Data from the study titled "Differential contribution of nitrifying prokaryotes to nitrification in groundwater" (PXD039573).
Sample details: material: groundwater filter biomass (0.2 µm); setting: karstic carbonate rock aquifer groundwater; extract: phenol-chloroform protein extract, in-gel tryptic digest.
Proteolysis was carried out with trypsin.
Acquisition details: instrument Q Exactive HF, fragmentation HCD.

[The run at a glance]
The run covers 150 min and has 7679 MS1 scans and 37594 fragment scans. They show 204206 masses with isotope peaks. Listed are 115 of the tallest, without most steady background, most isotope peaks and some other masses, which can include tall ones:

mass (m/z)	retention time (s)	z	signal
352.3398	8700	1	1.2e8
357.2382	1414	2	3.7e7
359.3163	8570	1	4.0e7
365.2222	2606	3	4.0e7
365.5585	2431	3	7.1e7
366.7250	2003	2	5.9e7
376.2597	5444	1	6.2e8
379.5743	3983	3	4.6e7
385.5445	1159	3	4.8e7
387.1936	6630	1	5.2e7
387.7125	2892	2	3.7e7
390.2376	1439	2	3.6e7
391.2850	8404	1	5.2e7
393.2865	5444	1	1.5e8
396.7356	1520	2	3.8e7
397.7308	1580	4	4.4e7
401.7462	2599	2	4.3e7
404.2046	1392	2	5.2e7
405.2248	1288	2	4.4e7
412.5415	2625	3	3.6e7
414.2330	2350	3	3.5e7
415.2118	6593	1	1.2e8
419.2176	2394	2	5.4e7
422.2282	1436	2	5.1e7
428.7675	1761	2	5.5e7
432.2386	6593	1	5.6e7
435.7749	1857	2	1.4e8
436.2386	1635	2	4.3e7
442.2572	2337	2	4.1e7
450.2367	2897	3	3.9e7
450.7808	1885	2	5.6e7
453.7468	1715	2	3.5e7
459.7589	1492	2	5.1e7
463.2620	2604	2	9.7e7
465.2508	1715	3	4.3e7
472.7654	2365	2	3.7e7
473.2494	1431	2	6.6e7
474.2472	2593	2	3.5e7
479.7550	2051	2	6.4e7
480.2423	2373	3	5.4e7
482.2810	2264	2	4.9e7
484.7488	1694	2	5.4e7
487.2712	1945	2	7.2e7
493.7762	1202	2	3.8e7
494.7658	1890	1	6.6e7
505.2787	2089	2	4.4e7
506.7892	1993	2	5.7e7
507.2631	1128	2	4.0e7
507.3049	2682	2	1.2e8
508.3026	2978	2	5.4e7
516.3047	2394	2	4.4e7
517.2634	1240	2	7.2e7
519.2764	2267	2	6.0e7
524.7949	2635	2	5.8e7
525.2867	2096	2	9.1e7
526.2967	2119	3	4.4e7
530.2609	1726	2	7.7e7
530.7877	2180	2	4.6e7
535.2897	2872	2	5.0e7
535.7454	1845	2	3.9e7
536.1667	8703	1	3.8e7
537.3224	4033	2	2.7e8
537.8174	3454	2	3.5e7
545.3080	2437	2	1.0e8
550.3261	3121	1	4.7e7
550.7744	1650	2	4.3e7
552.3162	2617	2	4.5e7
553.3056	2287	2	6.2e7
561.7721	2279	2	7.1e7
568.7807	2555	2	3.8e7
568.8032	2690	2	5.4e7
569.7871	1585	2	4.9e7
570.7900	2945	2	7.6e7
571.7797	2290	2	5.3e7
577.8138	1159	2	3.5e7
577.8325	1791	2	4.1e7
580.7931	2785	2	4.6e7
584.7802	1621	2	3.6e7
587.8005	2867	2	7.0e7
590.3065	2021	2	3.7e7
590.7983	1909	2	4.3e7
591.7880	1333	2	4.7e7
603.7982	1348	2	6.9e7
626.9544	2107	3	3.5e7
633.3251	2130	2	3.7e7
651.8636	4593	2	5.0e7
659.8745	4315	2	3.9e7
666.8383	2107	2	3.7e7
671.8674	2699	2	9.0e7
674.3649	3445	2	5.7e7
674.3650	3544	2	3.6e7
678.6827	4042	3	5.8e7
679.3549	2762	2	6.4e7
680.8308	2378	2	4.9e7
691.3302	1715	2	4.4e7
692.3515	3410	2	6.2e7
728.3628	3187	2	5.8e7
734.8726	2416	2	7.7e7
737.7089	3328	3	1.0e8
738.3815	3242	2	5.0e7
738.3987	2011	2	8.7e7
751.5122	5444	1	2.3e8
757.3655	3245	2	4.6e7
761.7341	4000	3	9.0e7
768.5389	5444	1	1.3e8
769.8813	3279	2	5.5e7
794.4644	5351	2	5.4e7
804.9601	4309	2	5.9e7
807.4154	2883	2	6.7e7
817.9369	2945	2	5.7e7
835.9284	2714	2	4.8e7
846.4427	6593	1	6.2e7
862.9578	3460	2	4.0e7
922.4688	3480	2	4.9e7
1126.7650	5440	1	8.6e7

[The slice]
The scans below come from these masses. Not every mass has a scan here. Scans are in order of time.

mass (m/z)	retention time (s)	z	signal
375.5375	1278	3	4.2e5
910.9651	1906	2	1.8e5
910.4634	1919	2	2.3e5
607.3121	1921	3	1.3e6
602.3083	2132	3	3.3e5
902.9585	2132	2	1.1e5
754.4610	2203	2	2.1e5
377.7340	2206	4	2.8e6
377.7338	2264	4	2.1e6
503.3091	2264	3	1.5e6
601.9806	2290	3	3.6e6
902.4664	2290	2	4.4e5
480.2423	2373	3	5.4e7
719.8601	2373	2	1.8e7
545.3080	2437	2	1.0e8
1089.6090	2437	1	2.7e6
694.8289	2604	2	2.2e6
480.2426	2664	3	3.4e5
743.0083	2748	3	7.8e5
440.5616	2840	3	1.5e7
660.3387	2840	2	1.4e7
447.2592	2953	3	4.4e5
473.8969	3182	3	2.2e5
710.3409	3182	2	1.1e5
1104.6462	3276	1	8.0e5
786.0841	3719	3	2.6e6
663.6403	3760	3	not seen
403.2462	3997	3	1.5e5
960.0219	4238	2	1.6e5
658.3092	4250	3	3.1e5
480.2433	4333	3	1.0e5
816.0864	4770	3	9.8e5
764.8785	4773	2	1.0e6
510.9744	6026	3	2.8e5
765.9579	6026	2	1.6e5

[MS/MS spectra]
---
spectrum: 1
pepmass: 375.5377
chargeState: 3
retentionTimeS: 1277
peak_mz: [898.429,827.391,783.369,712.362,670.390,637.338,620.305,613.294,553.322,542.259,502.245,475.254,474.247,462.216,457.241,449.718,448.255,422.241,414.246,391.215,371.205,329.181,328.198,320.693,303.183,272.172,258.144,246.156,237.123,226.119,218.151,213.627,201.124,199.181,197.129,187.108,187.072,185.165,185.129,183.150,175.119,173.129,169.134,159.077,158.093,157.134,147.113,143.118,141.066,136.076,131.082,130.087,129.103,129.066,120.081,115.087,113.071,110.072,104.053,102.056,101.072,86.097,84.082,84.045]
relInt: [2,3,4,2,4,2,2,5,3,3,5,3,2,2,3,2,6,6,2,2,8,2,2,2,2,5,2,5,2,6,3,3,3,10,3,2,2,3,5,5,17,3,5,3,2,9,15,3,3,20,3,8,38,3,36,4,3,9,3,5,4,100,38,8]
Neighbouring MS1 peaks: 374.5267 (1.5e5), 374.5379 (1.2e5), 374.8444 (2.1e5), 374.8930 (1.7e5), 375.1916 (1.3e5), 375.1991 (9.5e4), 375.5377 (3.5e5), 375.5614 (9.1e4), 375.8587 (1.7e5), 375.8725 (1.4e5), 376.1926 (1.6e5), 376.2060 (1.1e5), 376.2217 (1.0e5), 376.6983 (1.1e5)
Ranked matches: {"LLADVAHEEK": "confident, 99%"}
Peak annotations:
mz,ion
147.113,y1
542.259,y4
613.294,y5
712.362,y6
827.391,y7
898.429,y8
449.718,y8(2+)
129.103,y1-H2O
130.087,y1-NH3
258.144,y2-H2O
199.181,a2
84.045,imm E-H2O
84.082,imm K-NH3
86.097,imm L/I
102.056,imm E
110.072,imm H

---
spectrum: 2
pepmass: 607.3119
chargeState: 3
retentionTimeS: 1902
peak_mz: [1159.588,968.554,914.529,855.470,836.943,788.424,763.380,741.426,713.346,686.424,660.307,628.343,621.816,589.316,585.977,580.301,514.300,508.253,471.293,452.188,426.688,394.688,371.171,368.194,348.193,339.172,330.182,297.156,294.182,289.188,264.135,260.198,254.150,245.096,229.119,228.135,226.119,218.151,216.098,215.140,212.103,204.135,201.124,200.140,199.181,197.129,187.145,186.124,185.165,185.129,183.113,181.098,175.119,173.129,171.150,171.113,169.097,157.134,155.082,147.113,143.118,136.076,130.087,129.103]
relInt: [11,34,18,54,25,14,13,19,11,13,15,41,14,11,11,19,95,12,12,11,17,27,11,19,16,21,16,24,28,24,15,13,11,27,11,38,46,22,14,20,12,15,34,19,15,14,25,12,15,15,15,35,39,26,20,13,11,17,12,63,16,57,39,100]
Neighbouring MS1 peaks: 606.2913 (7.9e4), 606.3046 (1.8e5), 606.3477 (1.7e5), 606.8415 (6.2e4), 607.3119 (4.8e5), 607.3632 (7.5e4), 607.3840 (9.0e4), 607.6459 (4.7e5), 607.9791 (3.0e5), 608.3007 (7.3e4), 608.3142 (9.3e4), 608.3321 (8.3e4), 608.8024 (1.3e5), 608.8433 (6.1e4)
Ranked matches: {"M[Oxidation]PGVGEHQININPQAAK": "probable, 95%"}
Peak annotations:
mz,ion
147.113,y1
218.151,y2
289.188,y3
514.300,y5
628.343,y6
741.426,y7
855.470,y8
968.554,y9
788.424,y15(2+)
836.943,y16(2+)
245.096,b2
426.688,b8(2+)
129.103,y1-H2O
130.087,y1-NH3
200.140,y2-H2O
201.124,y2-NH3
181.098,b2-CH4SO
660.307,b7-CH4SO
585.977,p-CH4SO(3+)
254.150,internal PGV
297.156,internal PQA
368.194,internal PQAA
452.188,internal GEHQ
508.253,internal EHQI

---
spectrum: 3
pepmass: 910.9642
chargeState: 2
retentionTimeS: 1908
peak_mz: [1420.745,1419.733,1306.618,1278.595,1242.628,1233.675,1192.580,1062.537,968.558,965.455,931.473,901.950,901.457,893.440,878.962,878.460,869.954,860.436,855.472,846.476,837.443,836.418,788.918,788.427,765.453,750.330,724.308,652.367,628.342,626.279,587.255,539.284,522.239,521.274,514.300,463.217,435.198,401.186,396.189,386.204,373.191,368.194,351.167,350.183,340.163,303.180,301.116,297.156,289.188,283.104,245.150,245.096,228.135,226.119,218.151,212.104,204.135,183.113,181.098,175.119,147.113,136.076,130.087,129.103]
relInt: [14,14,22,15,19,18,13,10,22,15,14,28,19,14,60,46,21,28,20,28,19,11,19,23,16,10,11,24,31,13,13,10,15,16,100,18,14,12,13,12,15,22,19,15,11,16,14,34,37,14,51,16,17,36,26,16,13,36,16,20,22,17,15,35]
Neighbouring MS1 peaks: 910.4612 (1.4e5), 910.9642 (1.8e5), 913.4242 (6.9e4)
Ranked matches: {"M[Oxidation]PGVGEHQININPQAAK via the M+1 peak": "likely, 75%", "MP[Oxidation]GVGEHQININPQAAK via the M+1 peak": "unlikely, 20%"}
The fragments leave the site open.
Peak annotations, taking the likeliest candidate:
mz,ion
147.113,y1
218.151,y2
289.188,y3
514.300,y5
628.342,y6
855.472,y8
968.558,y9
1233.675,y11
1419.733,y13
245.096,b2
401.186,b4
587.255,b6
724.308,b7
965.455,b9
1192.580,b11
1306.618,b12
129.103,y1-H2O
130.087,y1-NH3
181.098,b2-CH4SO
1242.628,b12-CH4SO
373.191,a4
878.460,p-CH4SO(2+)
901.457,p-H2O(2+)
901.950,p-NH3(2+)
297.156,internal PQA
340.163,internal NPQ
368.194,internal PQAA
878.962,p-CH4SO(2+) M+1
1420.745,y13 M+1

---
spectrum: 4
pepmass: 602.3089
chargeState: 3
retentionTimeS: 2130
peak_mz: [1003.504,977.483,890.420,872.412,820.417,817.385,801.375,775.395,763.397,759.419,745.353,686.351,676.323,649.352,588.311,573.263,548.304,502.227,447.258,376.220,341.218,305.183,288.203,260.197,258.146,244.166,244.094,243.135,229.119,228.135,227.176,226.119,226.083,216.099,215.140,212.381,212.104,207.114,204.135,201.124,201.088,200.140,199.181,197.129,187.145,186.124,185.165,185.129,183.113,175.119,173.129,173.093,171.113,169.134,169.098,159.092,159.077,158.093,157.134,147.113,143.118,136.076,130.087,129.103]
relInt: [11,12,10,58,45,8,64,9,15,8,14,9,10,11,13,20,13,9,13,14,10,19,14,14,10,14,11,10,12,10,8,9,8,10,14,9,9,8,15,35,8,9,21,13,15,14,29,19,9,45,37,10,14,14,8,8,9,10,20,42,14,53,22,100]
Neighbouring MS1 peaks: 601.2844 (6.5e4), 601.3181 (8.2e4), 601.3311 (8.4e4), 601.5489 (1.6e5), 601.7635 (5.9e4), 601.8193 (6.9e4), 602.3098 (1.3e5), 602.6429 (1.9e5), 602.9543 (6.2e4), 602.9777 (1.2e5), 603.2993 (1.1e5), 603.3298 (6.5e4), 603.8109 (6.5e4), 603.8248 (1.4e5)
Ranked matches: {"ERTDALDALGNTTAATGK": "confident, 99%"}
Peak annotations:
mz,ion
147.113,y1
204.135,y2
305.183,y3
376.220,y4
447.258,y5
548.304,y6
649.352,y7
763.397,y8
820.417,y9
502.227,b4
573.263,b5
686.351,b6
801.375,b7
872.412,b8
129.103,y1-H2O
130.087,y1-NH3
186.124,y2-H2O

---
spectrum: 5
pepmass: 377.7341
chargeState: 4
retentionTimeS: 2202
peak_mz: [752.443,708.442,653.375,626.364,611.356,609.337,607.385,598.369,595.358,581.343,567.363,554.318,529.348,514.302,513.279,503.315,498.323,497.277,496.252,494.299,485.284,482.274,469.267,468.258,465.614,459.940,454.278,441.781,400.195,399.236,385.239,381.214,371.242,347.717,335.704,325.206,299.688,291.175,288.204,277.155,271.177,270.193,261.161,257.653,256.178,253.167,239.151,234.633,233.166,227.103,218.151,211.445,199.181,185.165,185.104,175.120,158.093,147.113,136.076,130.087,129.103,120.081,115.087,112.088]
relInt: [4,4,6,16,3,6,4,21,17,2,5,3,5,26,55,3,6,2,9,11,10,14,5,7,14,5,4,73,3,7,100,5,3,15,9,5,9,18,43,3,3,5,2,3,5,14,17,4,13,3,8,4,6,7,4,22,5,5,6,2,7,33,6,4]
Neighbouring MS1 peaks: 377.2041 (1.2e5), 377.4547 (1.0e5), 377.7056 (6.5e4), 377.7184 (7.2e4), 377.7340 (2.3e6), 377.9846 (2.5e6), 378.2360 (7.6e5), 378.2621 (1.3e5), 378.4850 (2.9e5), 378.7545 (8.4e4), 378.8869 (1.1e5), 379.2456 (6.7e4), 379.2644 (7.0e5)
Ranked matches: {"IRENLLVRPEIR": "confident, 99%"}
Peak annotations:
mz,ion
175.120,y1
288.204,y2
514.302,y4
257.653,y4(2+)
335.704,y5(2+)
385.239,y6(2+)
441.781,y7(2+)
498.323,y8(2+)
465.614,y11(3+)
270.193,b2
399.236,b3
513.279,b4
626.364,b5
158.093,y1-NH3
271.177,y2-NH3
497.277,y4-NH3
653.375,y5-NH3
752.443,y6-NH3
611.356,y10-NH3(2+)
253.167,b2-NH3
496.252,b4-NH3
609.337,b5-NH3
371.242,a3
485.284,a4
598.369,a5
227.103,internal PE
256.178,internal VR
400.195,internal REN
482.274,internal VRPE
112.088,imm R-NH3

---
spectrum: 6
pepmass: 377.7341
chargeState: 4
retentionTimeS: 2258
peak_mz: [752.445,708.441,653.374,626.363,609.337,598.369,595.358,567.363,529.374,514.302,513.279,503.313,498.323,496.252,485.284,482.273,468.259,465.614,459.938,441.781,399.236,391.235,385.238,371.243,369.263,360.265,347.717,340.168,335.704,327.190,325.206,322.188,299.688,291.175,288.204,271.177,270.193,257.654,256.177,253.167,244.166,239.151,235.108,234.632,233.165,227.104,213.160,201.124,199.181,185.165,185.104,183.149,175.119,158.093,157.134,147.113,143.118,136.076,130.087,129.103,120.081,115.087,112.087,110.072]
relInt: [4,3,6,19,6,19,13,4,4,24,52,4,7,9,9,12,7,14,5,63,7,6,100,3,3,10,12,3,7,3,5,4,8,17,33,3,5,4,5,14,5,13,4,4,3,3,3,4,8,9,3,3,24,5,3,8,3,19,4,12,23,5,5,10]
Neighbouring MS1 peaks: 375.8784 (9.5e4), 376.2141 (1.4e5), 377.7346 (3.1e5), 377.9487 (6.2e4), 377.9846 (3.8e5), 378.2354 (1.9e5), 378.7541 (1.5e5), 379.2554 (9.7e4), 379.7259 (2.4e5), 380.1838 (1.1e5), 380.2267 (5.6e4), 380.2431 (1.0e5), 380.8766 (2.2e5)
Same precursor as scan 5. The peaks in common include scan 5's y2, y4, y4(2+), y5(2+), y6(2+), y7(2+), y8(2+) and y11(3+).
Ranked matches: {"IRENLLVRPEIR": "confident, 99%"}
Peak annotations:
mz,ion
175.119,y1
288.204,y2
514.302,y4
257.654,y4(2+)
335.704,y5(2+)
385.238,y6(2+)
441.781,y7(2+)
498.323,y8(2+)
465.614,y11(3+)
270.193,b2
399.236,b3
513.279,b4
626.363,b5
158.093,y1-NH3
271.177,y2-NH3
653.374,y5-NH3
327.190,y5-NH3(2+)
752.445,y6-NH3
253.167,b2-NH3
496.252,b4-NH3
609.337,b5-NH3
371.243,a3
485.284,a4
598.369,a5
185.165,internal LV-CO
213.160,internal LV
227.104,internal PE
256.177,internal VR
369.263,internal LVR
482.273,internal VRPE
112.087,imm R-NH3

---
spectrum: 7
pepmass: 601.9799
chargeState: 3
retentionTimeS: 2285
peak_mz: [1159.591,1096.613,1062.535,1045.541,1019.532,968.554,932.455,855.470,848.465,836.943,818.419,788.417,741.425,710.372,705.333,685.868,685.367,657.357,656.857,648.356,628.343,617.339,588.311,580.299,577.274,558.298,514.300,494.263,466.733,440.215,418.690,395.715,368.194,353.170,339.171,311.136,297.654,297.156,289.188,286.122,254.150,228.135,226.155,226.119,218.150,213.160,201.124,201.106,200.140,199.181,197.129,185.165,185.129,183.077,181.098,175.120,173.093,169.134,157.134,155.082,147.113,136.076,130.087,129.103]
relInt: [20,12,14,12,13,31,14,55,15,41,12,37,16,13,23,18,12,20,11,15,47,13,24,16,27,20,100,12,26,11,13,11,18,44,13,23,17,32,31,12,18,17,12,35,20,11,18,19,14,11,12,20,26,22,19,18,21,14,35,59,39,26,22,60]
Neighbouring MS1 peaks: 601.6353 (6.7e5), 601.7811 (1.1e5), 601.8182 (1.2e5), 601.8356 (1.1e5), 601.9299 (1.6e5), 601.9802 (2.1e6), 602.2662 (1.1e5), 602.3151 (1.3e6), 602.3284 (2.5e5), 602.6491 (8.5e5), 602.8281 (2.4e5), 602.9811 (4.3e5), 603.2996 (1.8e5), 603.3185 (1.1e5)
Against scan 2, this peptide measures about 16.00 Da lighter. Shared peaks include scan 2's y3, y5, y6, y7, y8, y9, y15(2+) and y16(2+). Moved by the same mass, divided by the ion's charge: scan 2's b8(2+) to 418.690.
Ranked matches: {"MPGVGEHQININPQAAK": "confident, 99%"}
Peak annotations:
mz,ion
147.113,y1
218.150,y2
289.188,y3
514.300,y5
628.343,y6
741.425,y7
855.470,y8
968.554,y9
1096.613,y10
617.339,y11(2+)
710.372,y13(2+)
788.417,y15(2+)
836.943,y16(2+)
558.298,y16(3+)
286.122,b3
418.690,b8(2+)
129.103,y1-H2O
130.087,y1-NH3
200.140,y2-H2O
201.124,y2-NH3
201.106,a2
254.150,internal PGV
297.156,internal PQA
368.194,internal PQAA
440.215,internal PGVGE
577.274,internal PGVGEH

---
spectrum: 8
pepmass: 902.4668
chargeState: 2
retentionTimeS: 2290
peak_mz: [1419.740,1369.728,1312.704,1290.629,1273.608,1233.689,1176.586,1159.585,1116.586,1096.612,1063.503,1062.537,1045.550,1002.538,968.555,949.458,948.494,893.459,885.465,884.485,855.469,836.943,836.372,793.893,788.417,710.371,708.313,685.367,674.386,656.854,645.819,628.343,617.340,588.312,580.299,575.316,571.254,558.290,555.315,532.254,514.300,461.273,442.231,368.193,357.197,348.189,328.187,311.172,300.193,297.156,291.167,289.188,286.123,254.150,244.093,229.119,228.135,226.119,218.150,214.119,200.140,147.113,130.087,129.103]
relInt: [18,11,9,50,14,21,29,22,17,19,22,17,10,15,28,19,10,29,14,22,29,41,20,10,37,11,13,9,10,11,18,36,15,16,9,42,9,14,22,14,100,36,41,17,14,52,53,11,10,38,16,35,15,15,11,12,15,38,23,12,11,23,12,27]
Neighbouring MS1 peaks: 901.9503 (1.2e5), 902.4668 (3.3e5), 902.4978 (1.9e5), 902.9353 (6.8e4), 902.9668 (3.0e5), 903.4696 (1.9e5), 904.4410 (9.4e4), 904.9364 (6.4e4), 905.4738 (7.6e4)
Same neutral mass as scan 7, at another charge and at about the same time. The peaks in common include that scan's y6, y8, y9, y10, y11(2+), y13(2+), y15(2+) and y16(2+).
Ranked matches: {"MPGVGEHQININPQAAK": "confident, 99%"}
Peak annotations:
mz,ion
147.113,y1
218.150,y2
289.188,y3
514.300,y5
628.343,y6
855.469,y8
968.555,y9
1096.612,y10
617.340,y11(2+)
1419.740,y13
710.371,y13(2+)
788.417,y15(2+)
836.943,y16(2+)
286.123,b3
571.254,b6
708.313,b7
836.372,b8
949.458,b9
1063.503,b10
532.254,b10(2+)
1176.586,b11
1290.629,b12
645.819,b12(2+)
793.893,b15(2+)
129.103,y1-H2O
130.087,y1-NH3
200.140,y2-H2O
1273.608,b12-NH3
893.459,p-H2O(2+)
214.119,internal GVG
226.119,internal PQ
228.135,internal IN
254.150,internal PGV
297.156,internal PQA
311.172,internal PGVG
368.193,internal PQAA

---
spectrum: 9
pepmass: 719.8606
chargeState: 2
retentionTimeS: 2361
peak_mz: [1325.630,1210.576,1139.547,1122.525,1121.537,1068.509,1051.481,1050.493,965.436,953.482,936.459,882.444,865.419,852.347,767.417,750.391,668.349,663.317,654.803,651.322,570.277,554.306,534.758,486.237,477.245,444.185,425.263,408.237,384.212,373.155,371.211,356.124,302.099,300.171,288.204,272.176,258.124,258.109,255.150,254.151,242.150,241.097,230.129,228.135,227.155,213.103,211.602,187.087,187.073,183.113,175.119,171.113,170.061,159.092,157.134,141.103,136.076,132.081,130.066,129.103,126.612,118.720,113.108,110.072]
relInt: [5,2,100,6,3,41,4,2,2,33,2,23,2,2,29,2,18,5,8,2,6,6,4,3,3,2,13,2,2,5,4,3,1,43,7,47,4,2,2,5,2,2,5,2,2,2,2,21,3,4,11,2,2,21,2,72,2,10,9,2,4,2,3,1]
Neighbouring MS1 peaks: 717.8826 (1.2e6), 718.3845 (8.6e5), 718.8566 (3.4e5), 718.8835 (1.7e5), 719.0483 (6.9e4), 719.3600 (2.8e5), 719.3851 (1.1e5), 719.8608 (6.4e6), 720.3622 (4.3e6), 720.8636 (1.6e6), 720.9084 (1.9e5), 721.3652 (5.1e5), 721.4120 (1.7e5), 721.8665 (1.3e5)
Ranked matches: {"IWADADVNEHLR": "confident, 99%"}
Peak annotations:
mz,ion
175.119,y1
288.204,y2
425.263,y3
554.306,y4
668.349,y5
767.417,y6
384.212,y6(2+)
882.444,y7
953.482,y8
477.245,y8(2+)
1068.509,y9
534.758,y9(2+)
1139.547,y10
570.277,y10(2+)
1325.630,y11
663.317,y11(2+)
300.171,b2
371.211,b3
486.237,b4
408.237,y3-NH3
651.322,y5-NH3
750.391,y6-NH3
865.419,y7-NH3
936.459,y8-NH3
1050.493,y9-H2O
1051.481,y9-NH3
1121.537,y10-H2O
1122.525,y10-NH3
654.803,y11-NH3(2+)
272.176,a2
187.073,internal AD
230.129,internal WA-CO
258.109,internal ADA
258.124,internal WA
302.099,internal DAD
444.185,internal WADA
110.072,imm H
159.092,imm W

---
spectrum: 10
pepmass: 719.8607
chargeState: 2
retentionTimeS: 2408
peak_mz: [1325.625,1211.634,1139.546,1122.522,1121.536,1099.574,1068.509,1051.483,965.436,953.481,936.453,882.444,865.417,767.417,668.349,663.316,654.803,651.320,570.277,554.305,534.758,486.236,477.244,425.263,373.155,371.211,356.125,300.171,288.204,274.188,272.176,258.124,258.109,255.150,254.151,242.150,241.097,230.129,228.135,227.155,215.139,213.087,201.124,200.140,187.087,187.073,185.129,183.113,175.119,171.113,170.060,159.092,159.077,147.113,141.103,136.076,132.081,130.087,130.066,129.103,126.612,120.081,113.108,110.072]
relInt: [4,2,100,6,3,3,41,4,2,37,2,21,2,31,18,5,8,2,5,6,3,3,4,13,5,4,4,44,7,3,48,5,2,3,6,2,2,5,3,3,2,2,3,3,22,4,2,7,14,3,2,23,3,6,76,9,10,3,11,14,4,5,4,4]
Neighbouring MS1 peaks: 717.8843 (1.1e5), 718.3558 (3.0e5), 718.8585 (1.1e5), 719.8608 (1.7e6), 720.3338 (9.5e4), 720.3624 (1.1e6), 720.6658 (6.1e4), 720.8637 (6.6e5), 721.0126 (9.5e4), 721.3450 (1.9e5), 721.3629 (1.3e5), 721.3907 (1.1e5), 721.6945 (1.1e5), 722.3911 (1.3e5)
Same precursor as scan 9. Recurring here: that scan's y8, y8(2+), y9, y9(2+), y10, y10(2+), y11 and y11(2+).
Ranked matches: {"IWADADVNEHLR": "confident, 99%"}
Peak annotations:
mz,ion
175.119,y1
288.204,y2
425.263,y3
554.305,y4
668.349,y5
767.417,y6
882.444,y7
953.481,y8
477.244,y8(2+)
1068.509,y9
534.758,y9(2+)
1139.546,y10
570.277,y10(2+)
1325.625,y11
663.316,y11(2+)
300.171,b2
371.211,b3
486.236,b4
651.320,y5-NH3
865.417,y7-NH3
936.453,y8-NH3
1051.483,y9-NH3
1121.536,y10-H2O
1122.522,y10-NH3
654.803,y11-NH3(2+)
272.176,a2
159.077,internal AD-CO
187.073,internal AD
230.129,internal WA-CO
258.109,internal ADA
258.124,internal WA
110.072,imm H
159.092,imm W

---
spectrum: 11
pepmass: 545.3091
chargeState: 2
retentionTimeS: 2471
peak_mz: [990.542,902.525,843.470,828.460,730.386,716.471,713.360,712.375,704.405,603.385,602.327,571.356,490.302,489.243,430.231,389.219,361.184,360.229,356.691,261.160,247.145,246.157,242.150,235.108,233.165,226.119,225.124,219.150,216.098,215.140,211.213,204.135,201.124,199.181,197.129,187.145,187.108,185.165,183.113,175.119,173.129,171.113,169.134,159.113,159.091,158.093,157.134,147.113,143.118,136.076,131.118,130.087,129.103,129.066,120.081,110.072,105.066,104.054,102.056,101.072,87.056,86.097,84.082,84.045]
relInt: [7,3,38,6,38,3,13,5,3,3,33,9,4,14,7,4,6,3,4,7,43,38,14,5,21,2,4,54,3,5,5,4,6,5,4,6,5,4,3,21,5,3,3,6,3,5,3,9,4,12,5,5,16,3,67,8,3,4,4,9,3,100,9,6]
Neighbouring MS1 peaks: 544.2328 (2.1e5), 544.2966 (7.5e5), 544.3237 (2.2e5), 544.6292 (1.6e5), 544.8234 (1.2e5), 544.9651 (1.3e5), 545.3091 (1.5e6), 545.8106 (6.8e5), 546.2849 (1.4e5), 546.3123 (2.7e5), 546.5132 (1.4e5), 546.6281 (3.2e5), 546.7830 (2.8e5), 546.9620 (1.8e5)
Ranked matches: {"VFIQLQDAR": "confident, 99%"}
Peak annotations:
mz,ion
175.119,y1
246.157,y2
361.184,y3
489.243,y4
602.327,y5
730.386,y6
843.470,y7
990.542,y8
247.145,b2
360.229,b3
158.093,y1-NH3
712.375,y6-H2O
713.360,y6-NH3
356.691,y6-H2O(2+)
219.150,a2
233.165,internal FI-CO
242.150,internal IQ
261.160,internal FI
389.219,internal FIQ
84.045,imm Q-NH3
86.097,imm L/I
101.072,imm Q
120.081,imm F

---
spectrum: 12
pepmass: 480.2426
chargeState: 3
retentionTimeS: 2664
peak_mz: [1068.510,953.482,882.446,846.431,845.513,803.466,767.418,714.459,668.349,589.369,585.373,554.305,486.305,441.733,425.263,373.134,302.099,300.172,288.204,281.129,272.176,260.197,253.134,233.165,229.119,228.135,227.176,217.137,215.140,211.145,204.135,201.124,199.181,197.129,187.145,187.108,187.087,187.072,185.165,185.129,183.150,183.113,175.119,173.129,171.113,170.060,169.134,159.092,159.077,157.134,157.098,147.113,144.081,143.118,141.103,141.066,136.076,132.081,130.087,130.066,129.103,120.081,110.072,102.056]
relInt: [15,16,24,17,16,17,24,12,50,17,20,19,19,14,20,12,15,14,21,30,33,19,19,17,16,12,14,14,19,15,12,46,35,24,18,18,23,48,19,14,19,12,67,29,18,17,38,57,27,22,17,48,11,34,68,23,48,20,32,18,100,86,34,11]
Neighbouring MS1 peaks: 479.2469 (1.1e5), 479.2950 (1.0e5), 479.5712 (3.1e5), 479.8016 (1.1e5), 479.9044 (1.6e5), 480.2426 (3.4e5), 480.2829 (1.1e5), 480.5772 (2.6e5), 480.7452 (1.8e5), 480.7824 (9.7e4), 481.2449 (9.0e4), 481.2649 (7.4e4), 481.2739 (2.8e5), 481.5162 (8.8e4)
Same neutral mass as scan 9, at another charge, but 5 min later. Recurring here: that scan's y2, y3, y4, y5, y6, y7, y8 and y9.
Ranked matches: {"IWADADVNEHLR": "confident, 99%"}
Peak annotations:
mz,ion
175.119,y1
288.204,y2
425.263,y3
554.305,y4
668.349,y5
767.418,y6
882.446,y7
953.482,y8
1068.510,y9
300.172,b2
272.176,a2
302.099,internal DAD
373.134,internal ADAD
102.056,imm E
110.072,imm H
159.092,imm W

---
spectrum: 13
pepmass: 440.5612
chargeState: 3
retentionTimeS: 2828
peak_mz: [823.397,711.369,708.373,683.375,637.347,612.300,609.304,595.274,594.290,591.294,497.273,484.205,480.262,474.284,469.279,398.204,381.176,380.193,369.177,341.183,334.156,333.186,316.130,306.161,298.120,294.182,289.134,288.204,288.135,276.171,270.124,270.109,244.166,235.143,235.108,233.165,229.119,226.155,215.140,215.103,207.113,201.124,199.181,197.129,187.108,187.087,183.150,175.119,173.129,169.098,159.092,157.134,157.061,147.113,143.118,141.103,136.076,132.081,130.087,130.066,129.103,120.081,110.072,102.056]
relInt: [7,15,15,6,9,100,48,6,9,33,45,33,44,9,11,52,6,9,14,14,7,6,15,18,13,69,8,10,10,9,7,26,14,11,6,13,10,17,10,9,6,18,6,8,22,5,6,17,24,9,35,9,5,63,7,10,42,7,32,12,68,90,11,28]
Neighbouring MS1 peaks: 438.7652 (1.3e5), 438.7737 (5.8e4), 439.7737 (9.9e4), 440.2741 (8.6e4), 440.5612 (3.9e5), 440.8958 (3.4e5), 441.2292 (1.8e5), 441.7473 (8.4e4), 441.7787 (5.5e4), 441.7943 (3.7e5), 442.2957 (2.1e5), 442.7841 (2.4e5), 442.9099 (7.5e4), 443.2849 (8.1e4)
Ranked matches: {"KPGDVDVEWFK": "confident, 99%"}
Peak annotations:
mz,ion
147.113,y1
294.182,y2
480.262,y3
609.304,y4
708.373,y5
823.397,y6
226.155,b2
398.204,b4
497.273,b5
612.300,b6
711.369,b7
129.103,y1-H2O
130.087,y1-NH3
276.171,y2-H2O
591.294,y4-H2O
380.193,b4-H2O
381.176,b4-NH3
594.290,b6-H2O
595.274,b6-NH3
469.279,a5
683.375,a7
187.108,internal DV-CO
201.124,internal VE-CO
215.103,internal DV
229.119,internal VE
270.109,internal PGD
288.135,internal EW-CO
298.120,internal EW-H2O
306.161,internal WF-CO
316.130,internal EW
334.156,internal WF
369.177,internal PGDV
484.205,internal PGDVD
102.056,imm E
120.081,imm F
159.092,imm W

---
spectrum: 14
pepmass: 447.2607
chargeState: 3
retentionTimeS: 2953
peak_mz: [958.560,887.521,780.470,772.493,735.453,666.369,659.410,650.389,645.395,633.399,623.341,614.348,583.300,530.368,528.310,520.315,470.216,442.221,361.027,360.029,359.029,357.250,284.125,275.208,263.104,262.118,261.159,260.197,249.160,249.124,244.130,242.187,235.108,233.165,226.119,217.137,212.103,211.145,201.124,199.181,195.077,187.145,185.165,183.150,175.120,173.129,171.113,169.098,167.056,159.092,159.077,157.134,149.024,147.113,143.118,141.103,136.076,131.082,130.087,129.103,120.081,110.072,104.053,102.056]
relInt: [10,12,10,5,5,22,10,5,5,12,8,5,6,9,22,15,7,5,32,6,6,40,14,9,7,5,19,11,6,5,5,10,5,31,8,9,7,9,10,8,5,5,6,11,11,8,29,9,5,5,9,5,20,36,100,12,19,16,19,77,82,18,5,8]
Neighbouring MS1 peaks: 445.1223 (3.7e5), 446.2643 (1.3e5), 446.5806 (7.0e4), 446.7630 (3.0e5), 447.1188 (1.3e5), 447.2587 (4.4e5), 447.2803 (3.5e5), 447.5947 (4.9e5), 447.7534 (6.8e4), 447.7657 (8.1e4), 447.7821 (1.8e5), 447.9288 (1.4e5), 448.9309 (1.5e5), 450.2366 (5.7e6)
Ranked matches: {"AVNPADIEAALKK": "confident, 99%"}
Peak annotations:
mz,ion
147.113,y1
275.208,y2
530.368,y5
659.410,y6
772.493,y7
887.521,y8
958.560,y9
528.310,y10(2+)
171.113,b2
129.103,y1-H2O
130.087,y1-NH3
143.118,a2
284.125,internal PAD
102.056,imm E

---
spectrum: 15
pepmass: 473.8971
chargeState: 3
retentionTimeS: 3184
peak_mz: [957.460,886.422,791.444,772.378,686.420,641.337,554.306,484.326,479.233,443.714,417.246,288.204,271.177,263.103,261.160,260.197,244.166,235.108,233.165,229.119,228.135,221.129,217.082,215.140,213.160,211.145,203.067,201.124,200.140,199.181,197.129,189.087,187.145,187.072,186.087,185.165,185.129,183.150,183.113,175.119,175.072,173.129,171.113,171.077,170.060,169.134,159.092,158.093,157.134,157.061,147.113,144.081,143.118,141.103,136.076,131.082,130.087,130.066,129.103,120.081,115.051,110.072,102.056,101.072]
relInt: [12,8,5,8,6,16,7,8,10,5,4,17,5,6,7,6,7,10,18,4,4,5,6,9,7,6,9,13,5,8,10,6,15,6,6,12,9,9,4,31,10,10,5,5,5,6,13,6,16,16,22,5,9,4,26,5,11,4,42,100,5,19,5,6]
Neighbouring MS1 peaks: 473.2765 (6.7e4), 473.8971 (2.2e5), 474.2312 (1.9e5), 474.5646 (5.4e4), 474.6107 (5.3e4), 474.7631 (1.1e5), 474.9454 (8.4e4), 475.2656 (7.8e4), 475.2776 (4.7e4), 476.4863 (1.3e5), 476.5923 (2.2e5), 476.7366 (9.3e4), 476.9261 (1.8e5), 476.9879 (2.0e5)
Ranked matches: {"SDFLANMSHEIR": "confident, 99%"}
Peak annotations:
mz,ion
175.119,y1
288.204,y2
417.246,y3
554.306,y4
641.337,y5
772.378,y6
886.422,y7
443.714,y7(2+)
957.460,y8
479.233,y8(2+)
203.067,b2
158.093,y1-NH3
271.177,y2-NH3
175.072,a2
102.056,imm E
110.072,imm H
120.081,imm F

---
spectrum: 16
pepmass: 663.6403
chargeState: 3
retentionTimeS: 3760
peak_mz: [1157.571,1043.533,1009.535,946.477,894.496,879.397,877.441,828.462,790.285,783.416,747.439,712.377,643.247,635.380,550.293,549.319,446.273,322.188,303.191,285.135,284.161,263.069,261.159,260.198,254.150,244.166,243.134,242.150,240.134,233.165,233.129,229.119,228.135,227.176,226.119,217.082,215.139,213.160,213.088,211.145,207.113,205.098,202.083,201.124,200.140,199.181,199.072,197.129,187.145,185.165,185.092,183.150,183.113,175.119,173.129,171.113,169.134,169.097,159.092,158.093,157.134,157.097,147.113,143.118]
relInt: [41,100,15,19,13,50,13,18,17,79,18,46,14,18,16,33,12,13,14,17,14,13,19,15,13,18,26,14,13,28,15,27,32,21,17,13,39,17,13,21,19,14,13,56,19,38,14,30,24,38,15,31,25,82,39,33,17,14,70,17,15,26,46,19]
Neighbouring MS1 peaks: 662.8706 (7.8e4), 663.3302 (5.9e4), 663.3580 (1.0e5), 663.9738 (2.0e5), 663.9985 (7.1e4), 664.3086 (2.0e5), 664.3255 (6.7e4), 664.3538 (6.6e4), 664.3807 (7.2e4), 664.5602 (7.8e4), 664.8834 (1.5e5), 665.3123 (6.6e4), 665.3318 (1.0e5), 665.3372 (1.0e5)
Ranked matches: {"GVM[Oxidation]DEFHNPYAYNLFR": "confident, 98%"}
Peak annotations:
mz,ion
175.119,y1
322.188,y2
549.319,y4
712.377,y5
783.416,y6
946.477,y7
1043.533,y8
1157.571,y9
157.097,b2
158.093,y1-NH3
240.134,b3-CH4SO

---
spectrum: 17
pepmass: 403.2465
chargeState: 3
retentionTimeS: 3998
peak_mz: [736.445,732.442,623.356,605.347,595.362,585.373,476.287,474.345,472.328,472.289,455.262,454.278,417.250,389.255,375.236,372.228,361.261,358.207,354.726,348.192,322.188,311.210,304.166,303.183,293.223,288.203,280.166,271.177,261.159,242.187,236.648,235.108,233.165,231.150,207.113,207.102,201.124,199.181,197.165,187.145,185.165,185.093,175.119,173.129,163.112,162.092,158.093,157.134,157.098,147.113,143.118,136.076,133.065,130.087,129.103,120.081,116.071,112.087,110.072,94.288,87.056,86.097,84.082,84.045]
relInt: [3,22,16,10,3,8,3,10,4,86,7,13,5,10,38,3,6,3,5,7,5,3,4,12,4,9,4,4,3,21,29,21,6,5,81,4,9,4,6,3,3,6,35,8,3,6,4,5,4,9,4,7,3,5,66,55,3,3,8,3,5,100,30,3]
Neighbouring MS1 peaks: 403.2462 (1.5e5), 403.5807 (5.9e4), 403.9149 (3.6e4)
Ranked matches: {"SFLKFLPSIR": "confident, 99%"}
Peak annotations:
mz,ion
175.119,y1
288.203,y2
375.236,y3
472.289,y4
236.648,y4(2+)
585.373,y5
732.442,y6
235.108,b2
348.192,b3
476.287,b4
623.356,b5
736.445,b6
417.250,b7(2+)
158.093,y1-NH3
271.177,y2-NH3
358.207,y3-NH3
454.278,y4-H2O
455.262,y4-NH3
605.347,b5-H2O
207.113,a2
595.362,a5
157.098,internal PS-CO
173.129,internal SI-CO
185.093,internal PS
201.124,internal SI
233.165,internal FL-CO
242.187,internal LK
261.159,internal FL
389.255,internal FLK
84.082,imm K-NH3
86.097,imm L/I
112.087,imm R-NH3
120.081,imm F

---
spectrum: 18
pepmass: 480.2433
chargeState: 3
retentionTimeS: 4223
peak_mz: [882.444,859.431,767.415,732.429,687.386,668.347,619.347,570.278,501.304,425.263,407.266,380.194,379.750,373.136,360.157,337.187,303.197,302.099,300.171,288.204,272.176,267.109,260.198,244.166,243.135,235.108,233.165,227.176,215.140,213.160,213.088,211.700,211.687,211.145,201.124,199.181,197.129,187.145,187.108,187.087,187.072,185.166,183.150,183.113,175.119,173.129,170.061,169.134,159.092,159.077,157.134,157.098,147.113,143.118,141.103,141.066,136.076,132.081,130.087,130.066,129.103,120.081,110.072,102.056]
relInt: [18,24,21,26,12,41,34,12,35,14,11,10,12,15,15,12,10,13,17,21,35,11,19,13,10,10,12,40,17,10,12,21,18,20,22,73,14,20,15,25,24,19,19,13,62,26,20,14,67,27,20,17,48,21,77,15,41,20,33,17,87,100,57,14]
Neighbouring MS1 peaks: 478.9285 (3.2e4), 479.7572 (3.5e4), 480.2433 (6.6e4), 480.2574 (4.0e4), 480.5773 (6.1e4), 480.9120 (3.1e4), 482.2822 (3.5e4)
The same neutral mass as scan 10, at another charge, but 30 min later. Recurring here: scan 10's b2, y1, y2, y3, y5, y6, y7 and y10(2+).
Ranked matches: {"IWADADVNEHLR": "confident, 99%"}
Peak annotations:
mz,ion
175.119,y1
288.204,y2
425.263,y3
668.347,y5
767.415,y6
882.444,y7
570.278,y10(2+)
300.171,b2
272.176,a2
302.099,internal DAD
373.136,internal ADAD
380.194,internal EHL
102.056,imm E
110.072,imm H
159.092,imm W

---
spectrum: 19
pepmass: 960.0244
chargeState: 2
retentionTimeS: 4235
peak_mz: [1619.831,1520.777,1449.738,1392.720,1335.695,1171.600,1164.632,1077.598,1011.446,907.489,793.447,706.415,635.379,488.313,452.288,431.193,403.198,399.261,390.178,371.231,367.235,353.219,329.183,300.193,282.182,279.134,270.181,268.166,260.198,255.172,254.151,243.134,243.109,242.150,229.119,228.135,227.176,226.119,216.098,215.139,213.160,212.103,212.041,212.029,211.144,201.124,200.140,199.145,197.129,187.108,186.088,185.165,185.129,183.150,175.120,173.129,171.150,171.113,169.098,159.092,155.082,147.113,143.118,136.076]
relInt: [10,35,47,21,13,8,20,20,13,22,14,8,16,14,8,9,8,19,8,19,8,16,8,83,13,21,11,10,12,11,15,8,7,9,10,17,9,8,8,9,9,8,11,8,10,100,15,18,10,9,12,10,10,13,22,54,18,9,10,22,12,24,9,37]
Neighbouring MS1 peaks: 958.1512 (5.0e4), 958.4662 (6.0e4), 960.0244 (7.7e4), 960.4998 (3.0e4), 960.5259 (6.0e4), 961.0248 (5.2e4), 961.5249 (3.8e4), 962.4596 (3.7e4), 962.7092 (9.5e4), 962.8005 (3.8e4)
Ranked matches: {"TVVVAGGGNSGLNSAFDLLK": "confident, 99%"}
Peak annotations:
mz,ion
147.113,y1
260.198,y2
488.313,y4
635.379,y5
706.415,y6
793.447,y7
907.489,y8
1077.598,y10
1164.632,y11
1335.695,y13
1392.720,y14
1449.738,y15
1520.777,y16
1619.831,y17
201.124,b2
300.193,b3
399.261,b4
282.182,b3-H2O
452.288,b5-H2O
173.129,a2
143.118,internal VA-CO
171.113,internal VA
171.150,internal VV-CO
186.088,internal AGG
199.145,internal VV
200.140,internal LN-CO
227.176,internal LL
228.135,internal LN
229.119,internal DL
243.109,internal AGGG
270.181,internal VVA

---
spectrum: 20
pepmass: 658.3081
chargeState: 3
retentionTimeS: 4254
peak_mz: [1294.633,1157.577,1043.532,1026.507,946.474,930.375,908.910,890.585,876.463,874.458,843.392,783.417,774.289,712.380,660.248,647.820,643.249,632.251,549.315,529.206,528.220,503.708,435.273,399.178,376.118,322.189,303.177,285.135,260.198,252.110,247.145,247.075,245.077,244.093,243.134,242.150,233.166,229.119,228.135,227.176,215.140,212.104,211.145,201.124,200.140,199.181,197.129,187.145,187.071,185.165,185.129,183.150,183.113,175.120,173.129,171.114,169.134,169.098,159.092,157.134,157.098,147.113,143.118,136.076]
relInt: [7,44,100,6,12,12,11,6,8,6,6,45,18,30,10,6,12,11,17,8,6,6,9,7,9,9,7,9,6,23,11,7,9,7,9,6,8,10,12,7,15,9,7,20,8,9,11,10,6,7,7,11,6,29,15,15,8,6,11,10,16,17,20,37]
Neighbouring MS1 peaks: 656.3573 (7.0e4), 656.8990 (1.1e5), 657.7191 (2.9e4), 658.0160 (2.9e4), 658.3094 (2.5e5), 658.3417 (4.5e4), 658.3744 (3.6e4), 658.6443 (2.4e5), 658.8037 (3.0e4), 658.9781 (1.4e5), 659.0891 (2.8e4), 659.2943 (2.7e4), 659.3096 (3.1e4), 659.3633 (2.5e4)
Against scan 16, this peptide measures about 16.00 Da lighter. Recurring here: that scan's y1, y2, y4, y5, y6, y7, y8 and y9.
Ranked matches: {"GVMDEFHNPYAYNLFR": "confident, 99%"}
Peak annotations:
mz,ion
175.120,y1
322.189,y2
435.273,y3
549.315,y4
712.380,y5
783.417,y6
946.474,y7
1043.532,y8
1157.577,y9
1294.633,y10
647.820,y10(2+)
843.392,y13(2+)
908.910,y14(2+)
157.098,b2
930.375,b8
1026.507,y8-NH3
200.140,internal NL-CO
212.104,internal NP
228.135,internal NL
245.077,internal DE
247.075,internal MD
252.110,internal HN
285.135,internal FH
376.118,internal MDE
399.178,internal FHN
528.220,internal EFHN
529.206,internal DEFH
136.076,imm Y

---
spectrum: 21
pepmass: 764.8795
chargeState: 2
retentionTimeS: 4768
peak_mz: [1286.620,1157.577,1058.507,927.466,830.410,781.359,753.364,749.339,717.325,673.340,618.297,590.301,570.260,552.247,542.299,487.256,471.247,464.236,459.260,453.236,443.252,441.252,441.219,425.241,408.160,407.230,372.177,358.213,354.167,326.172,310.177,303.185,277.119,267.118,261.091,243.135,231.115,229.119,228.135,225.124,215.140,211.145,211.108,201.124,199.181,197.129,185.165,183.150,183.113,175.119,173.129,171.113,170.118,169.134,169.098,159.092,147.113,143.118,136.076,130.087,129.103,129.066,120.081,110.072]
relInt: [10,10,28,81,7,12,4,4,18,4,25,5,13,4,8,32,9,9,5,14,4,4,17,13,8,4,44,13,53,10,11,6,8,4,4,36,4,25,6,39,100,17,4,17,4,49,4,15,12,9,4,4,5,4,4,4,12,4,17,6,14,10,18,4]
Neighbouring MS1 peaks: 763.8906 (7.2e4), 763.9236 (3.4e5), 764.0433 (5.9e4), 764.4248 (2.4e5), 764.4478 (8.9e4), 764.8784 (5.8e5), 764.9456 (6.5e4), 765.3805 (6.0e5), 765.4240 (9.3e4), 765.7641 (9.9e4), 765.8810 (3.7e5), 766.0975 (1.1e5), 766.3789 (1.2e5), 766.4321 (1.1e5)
Ranked matches: {"EIEVMPLFEMYK": "confident, 99%"}
Peak annotations:
mz,ion
147.113,y1
310.177,y2
441.219,y3
570.260,y4
717.325,y5
830.410,y6
927.466,y7
464.236,y7(2+)
1058.507,y8
1157.577,y9
1286.620,y10
243.135,b2
372.177,b3
471.247,b4
129.103,y1-H2O
130.087,y1-NH3
552.247,y4-H2O
225.124,b2-H2O
354.167,b3-H2O
453.236,b4-H2O
215.140,a2
443.252,a4
183.150,internal PL-CO
201.124,internal EV-CO
211.108,internal EV-H2O
211.145,internal PL
229.119,internal EV
231.115,internal VM
261.091,internal EM
277.119,internal FE
358.213,internal PLF
408.160,internal FEM
441.252,internal VMPL
487.256,internal PLFE
618.297,internal PLFEM
781.359,internal PLFEMY
120.081,imm F
136.076,imm Y

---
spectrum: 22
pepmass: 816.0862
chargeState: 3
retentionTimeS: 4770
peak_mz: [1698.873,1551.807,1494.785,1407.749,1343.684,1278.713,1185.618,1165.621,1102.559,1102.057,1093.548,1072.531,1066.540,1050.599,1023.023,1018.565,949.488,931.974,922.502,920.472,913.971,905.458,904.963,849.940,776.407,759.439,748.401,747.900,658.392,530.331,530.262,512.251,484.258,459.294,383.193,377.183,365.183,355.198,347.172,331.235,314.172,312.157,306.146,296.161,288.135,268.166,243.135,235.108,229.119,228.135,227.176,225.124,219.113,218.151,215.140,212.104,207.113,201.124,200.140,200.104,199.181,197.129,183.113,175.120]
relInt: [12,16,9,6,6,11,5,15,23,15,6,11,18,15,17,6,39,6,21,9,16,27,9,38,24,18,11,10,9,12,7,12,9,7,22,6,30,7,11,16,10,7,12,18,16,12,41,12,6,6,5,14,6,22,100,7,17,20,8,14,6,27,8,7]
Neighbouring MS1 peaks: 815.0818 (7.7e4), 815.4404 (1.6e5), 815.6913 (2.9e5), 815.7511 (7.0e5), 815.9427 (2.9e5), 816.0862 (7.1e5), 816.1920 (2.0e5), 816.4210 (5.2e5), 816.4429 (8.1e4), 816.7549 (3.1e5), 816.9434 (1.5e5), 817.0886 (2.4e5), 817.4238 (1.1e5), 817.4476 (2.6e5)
Ranked matches: {"ELASFAQFGSELDKFTQAQLSK via the M+1 peak": "confident, 99%"}
Peak annotations:
mz,ion
922.502,y8
1050.599,y9
1165.621,y10
1278.713,y11
1407.749,y12
1494.785,y13
747.900,y13(2+)
1551.807,y14
776.407,y14(2+)
1698.873,y15
849.940,y15(2+)
913.971,y16(2+)
949.488,y17(2+)
1023.023,y18(2+)
1066.540,y19(2+)
1102.057,y20(2+)
243.135,b2
314.172,b3
904.963,y16-H2O(2+)
1093.548,y20-NH3(2+)
225.124,b2-H2O
296.161,b3-H2O
383.193,b4-H2O
530.262,b5-H2O
215.140,a2
183.113,internal LS-H2O
200.104,internal AQ
201.124,internal LS
207.113,internal SF-CO
219.113,internal FA
229.119,internal LD
235.108,internal SF
288.135,internal ASF-H2O
306.146,internal ASF
347.172,internal FAQ
377.183,internal FTQ
748.401,y13(2+) M+1
905.458,y16-H2O(2+) M+1
1102.559,y20(2+) M+1

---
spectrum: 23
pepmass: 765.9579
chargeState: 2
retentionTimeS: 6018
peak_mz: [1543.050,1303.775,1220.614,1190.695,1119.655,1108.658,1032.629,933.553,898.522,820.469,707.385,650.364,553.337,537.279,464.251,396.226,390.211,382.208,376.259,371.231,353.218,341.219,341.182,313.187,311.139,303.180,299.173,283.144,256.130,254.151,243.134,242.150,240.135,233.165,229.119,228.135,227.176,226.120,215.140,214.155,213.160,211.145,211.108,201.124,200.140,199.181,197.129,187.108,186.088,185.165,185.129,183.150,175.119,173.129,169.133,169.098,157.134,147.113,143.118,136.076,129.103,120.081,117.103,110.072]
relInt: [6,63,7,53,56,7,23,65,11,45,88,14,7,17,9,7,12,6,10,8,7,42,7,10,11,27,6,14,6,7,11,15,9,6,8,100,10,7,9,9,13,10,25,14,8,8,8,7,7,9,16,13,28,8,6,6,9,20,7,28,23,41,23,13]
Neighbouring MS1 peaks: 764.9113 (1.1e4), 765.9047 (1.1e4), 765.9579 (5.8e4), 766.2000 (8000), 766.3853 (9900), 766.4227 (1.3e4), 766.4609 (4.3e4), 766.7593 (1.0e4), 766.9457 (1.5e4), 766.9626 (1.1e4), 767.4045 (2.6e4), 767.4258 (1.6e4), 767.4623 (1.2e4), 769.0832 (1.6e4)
Ranked matches: {"VQLASVLLGIFSQR": "confident, 99%"}
Peak annotations:
mz,ion
175.119,y1
303.180,y2
390.211,y3
537.279,y4
650.364,y5
707.385,y6
820.469,y7
933.553,y8
1032.629,y9
1119.655,y10
1190.695,y11
1303.775,y12
228.135,b2
341.219,b3
211.108,b2-NH3
200.140,a2
157.134,internal LA-CO
169.098,internal SV-H2O
185.129,internal LA
185.165,internal VL-CO
187.108,internal SV
199.181,internal LL-CO
213.160,internal VL
214.155,internal QL-CO
227.176,internal LL
242.150,internal QL
313.187,internal QLA
371.231,internal LASV
120.081,imm F

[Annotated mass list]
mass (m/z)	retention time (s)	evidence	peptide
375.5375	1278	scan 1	LLADVAHEEK
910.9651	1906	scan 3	M[Oxidation]PGVGEHQININPQAAK via the M+1 peak (site uncertain)
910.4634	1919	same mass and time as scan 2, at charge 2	M[Oxidation]PGVGEHQININPQAAK
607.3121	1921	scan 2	M[Oxidation]PGVGEHQININPQAAK
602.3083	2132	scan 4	ERTDALDALGNTTAATGK
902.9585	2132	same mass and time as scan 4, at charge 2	ERTDALDALGNTTAATGK
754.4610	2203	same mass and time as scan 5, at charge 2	IRENLLVRPEIR
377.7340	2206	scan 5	IRENLLVRPEIR
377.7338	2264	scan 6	IRENLLVRPEIR
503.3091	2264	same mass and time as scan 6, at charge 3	IRENLLVRPEIR
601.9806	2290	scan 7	MPGVGEHQININPQAAK
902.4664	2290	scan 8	MPGVGEHQININPQAAK
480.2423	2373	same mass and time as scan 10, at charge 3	IWADADVNEHLR
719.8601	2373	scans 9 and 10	IWADADVNEHLR
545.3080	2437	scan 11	VFIQLQDAR
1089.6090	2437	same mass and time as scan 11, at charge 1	VFIQLQDAR
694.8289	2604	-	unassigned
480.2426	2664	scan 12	IWADADVNEHLR
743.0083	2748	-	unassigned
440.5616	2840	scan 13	KPGDVDVEWFK
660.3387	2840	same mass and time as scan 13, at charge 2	KPGDVDVEWFK
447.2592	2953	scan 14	AVNPADIEAALKK
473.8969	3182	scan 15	SDFLANMSHEIR
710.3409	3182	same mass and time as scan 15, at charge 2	SDFLANMSHEIR
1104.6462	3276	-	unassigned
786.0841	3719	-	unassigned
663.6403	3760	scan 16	GVM[Oxidation]DEFHNPYAYNLFR
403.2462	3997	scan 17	SFLKFLPSIR
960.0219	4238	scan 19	TVVVAGGGNSGLNSAFDLLK
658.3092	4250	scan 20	GVMDEFHNPYAYNLFR
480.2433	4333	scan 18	IWADADVNEHLR
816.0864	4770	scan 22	ELASFAQFGSELDKFTQAQLSK via the M+1 peak
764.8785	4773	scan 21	EIEVMPLFEMYK
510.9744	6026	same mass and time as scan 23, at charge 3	VQLASVLLGIFSQR
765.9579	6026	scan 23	VQLASVLLGIFSQR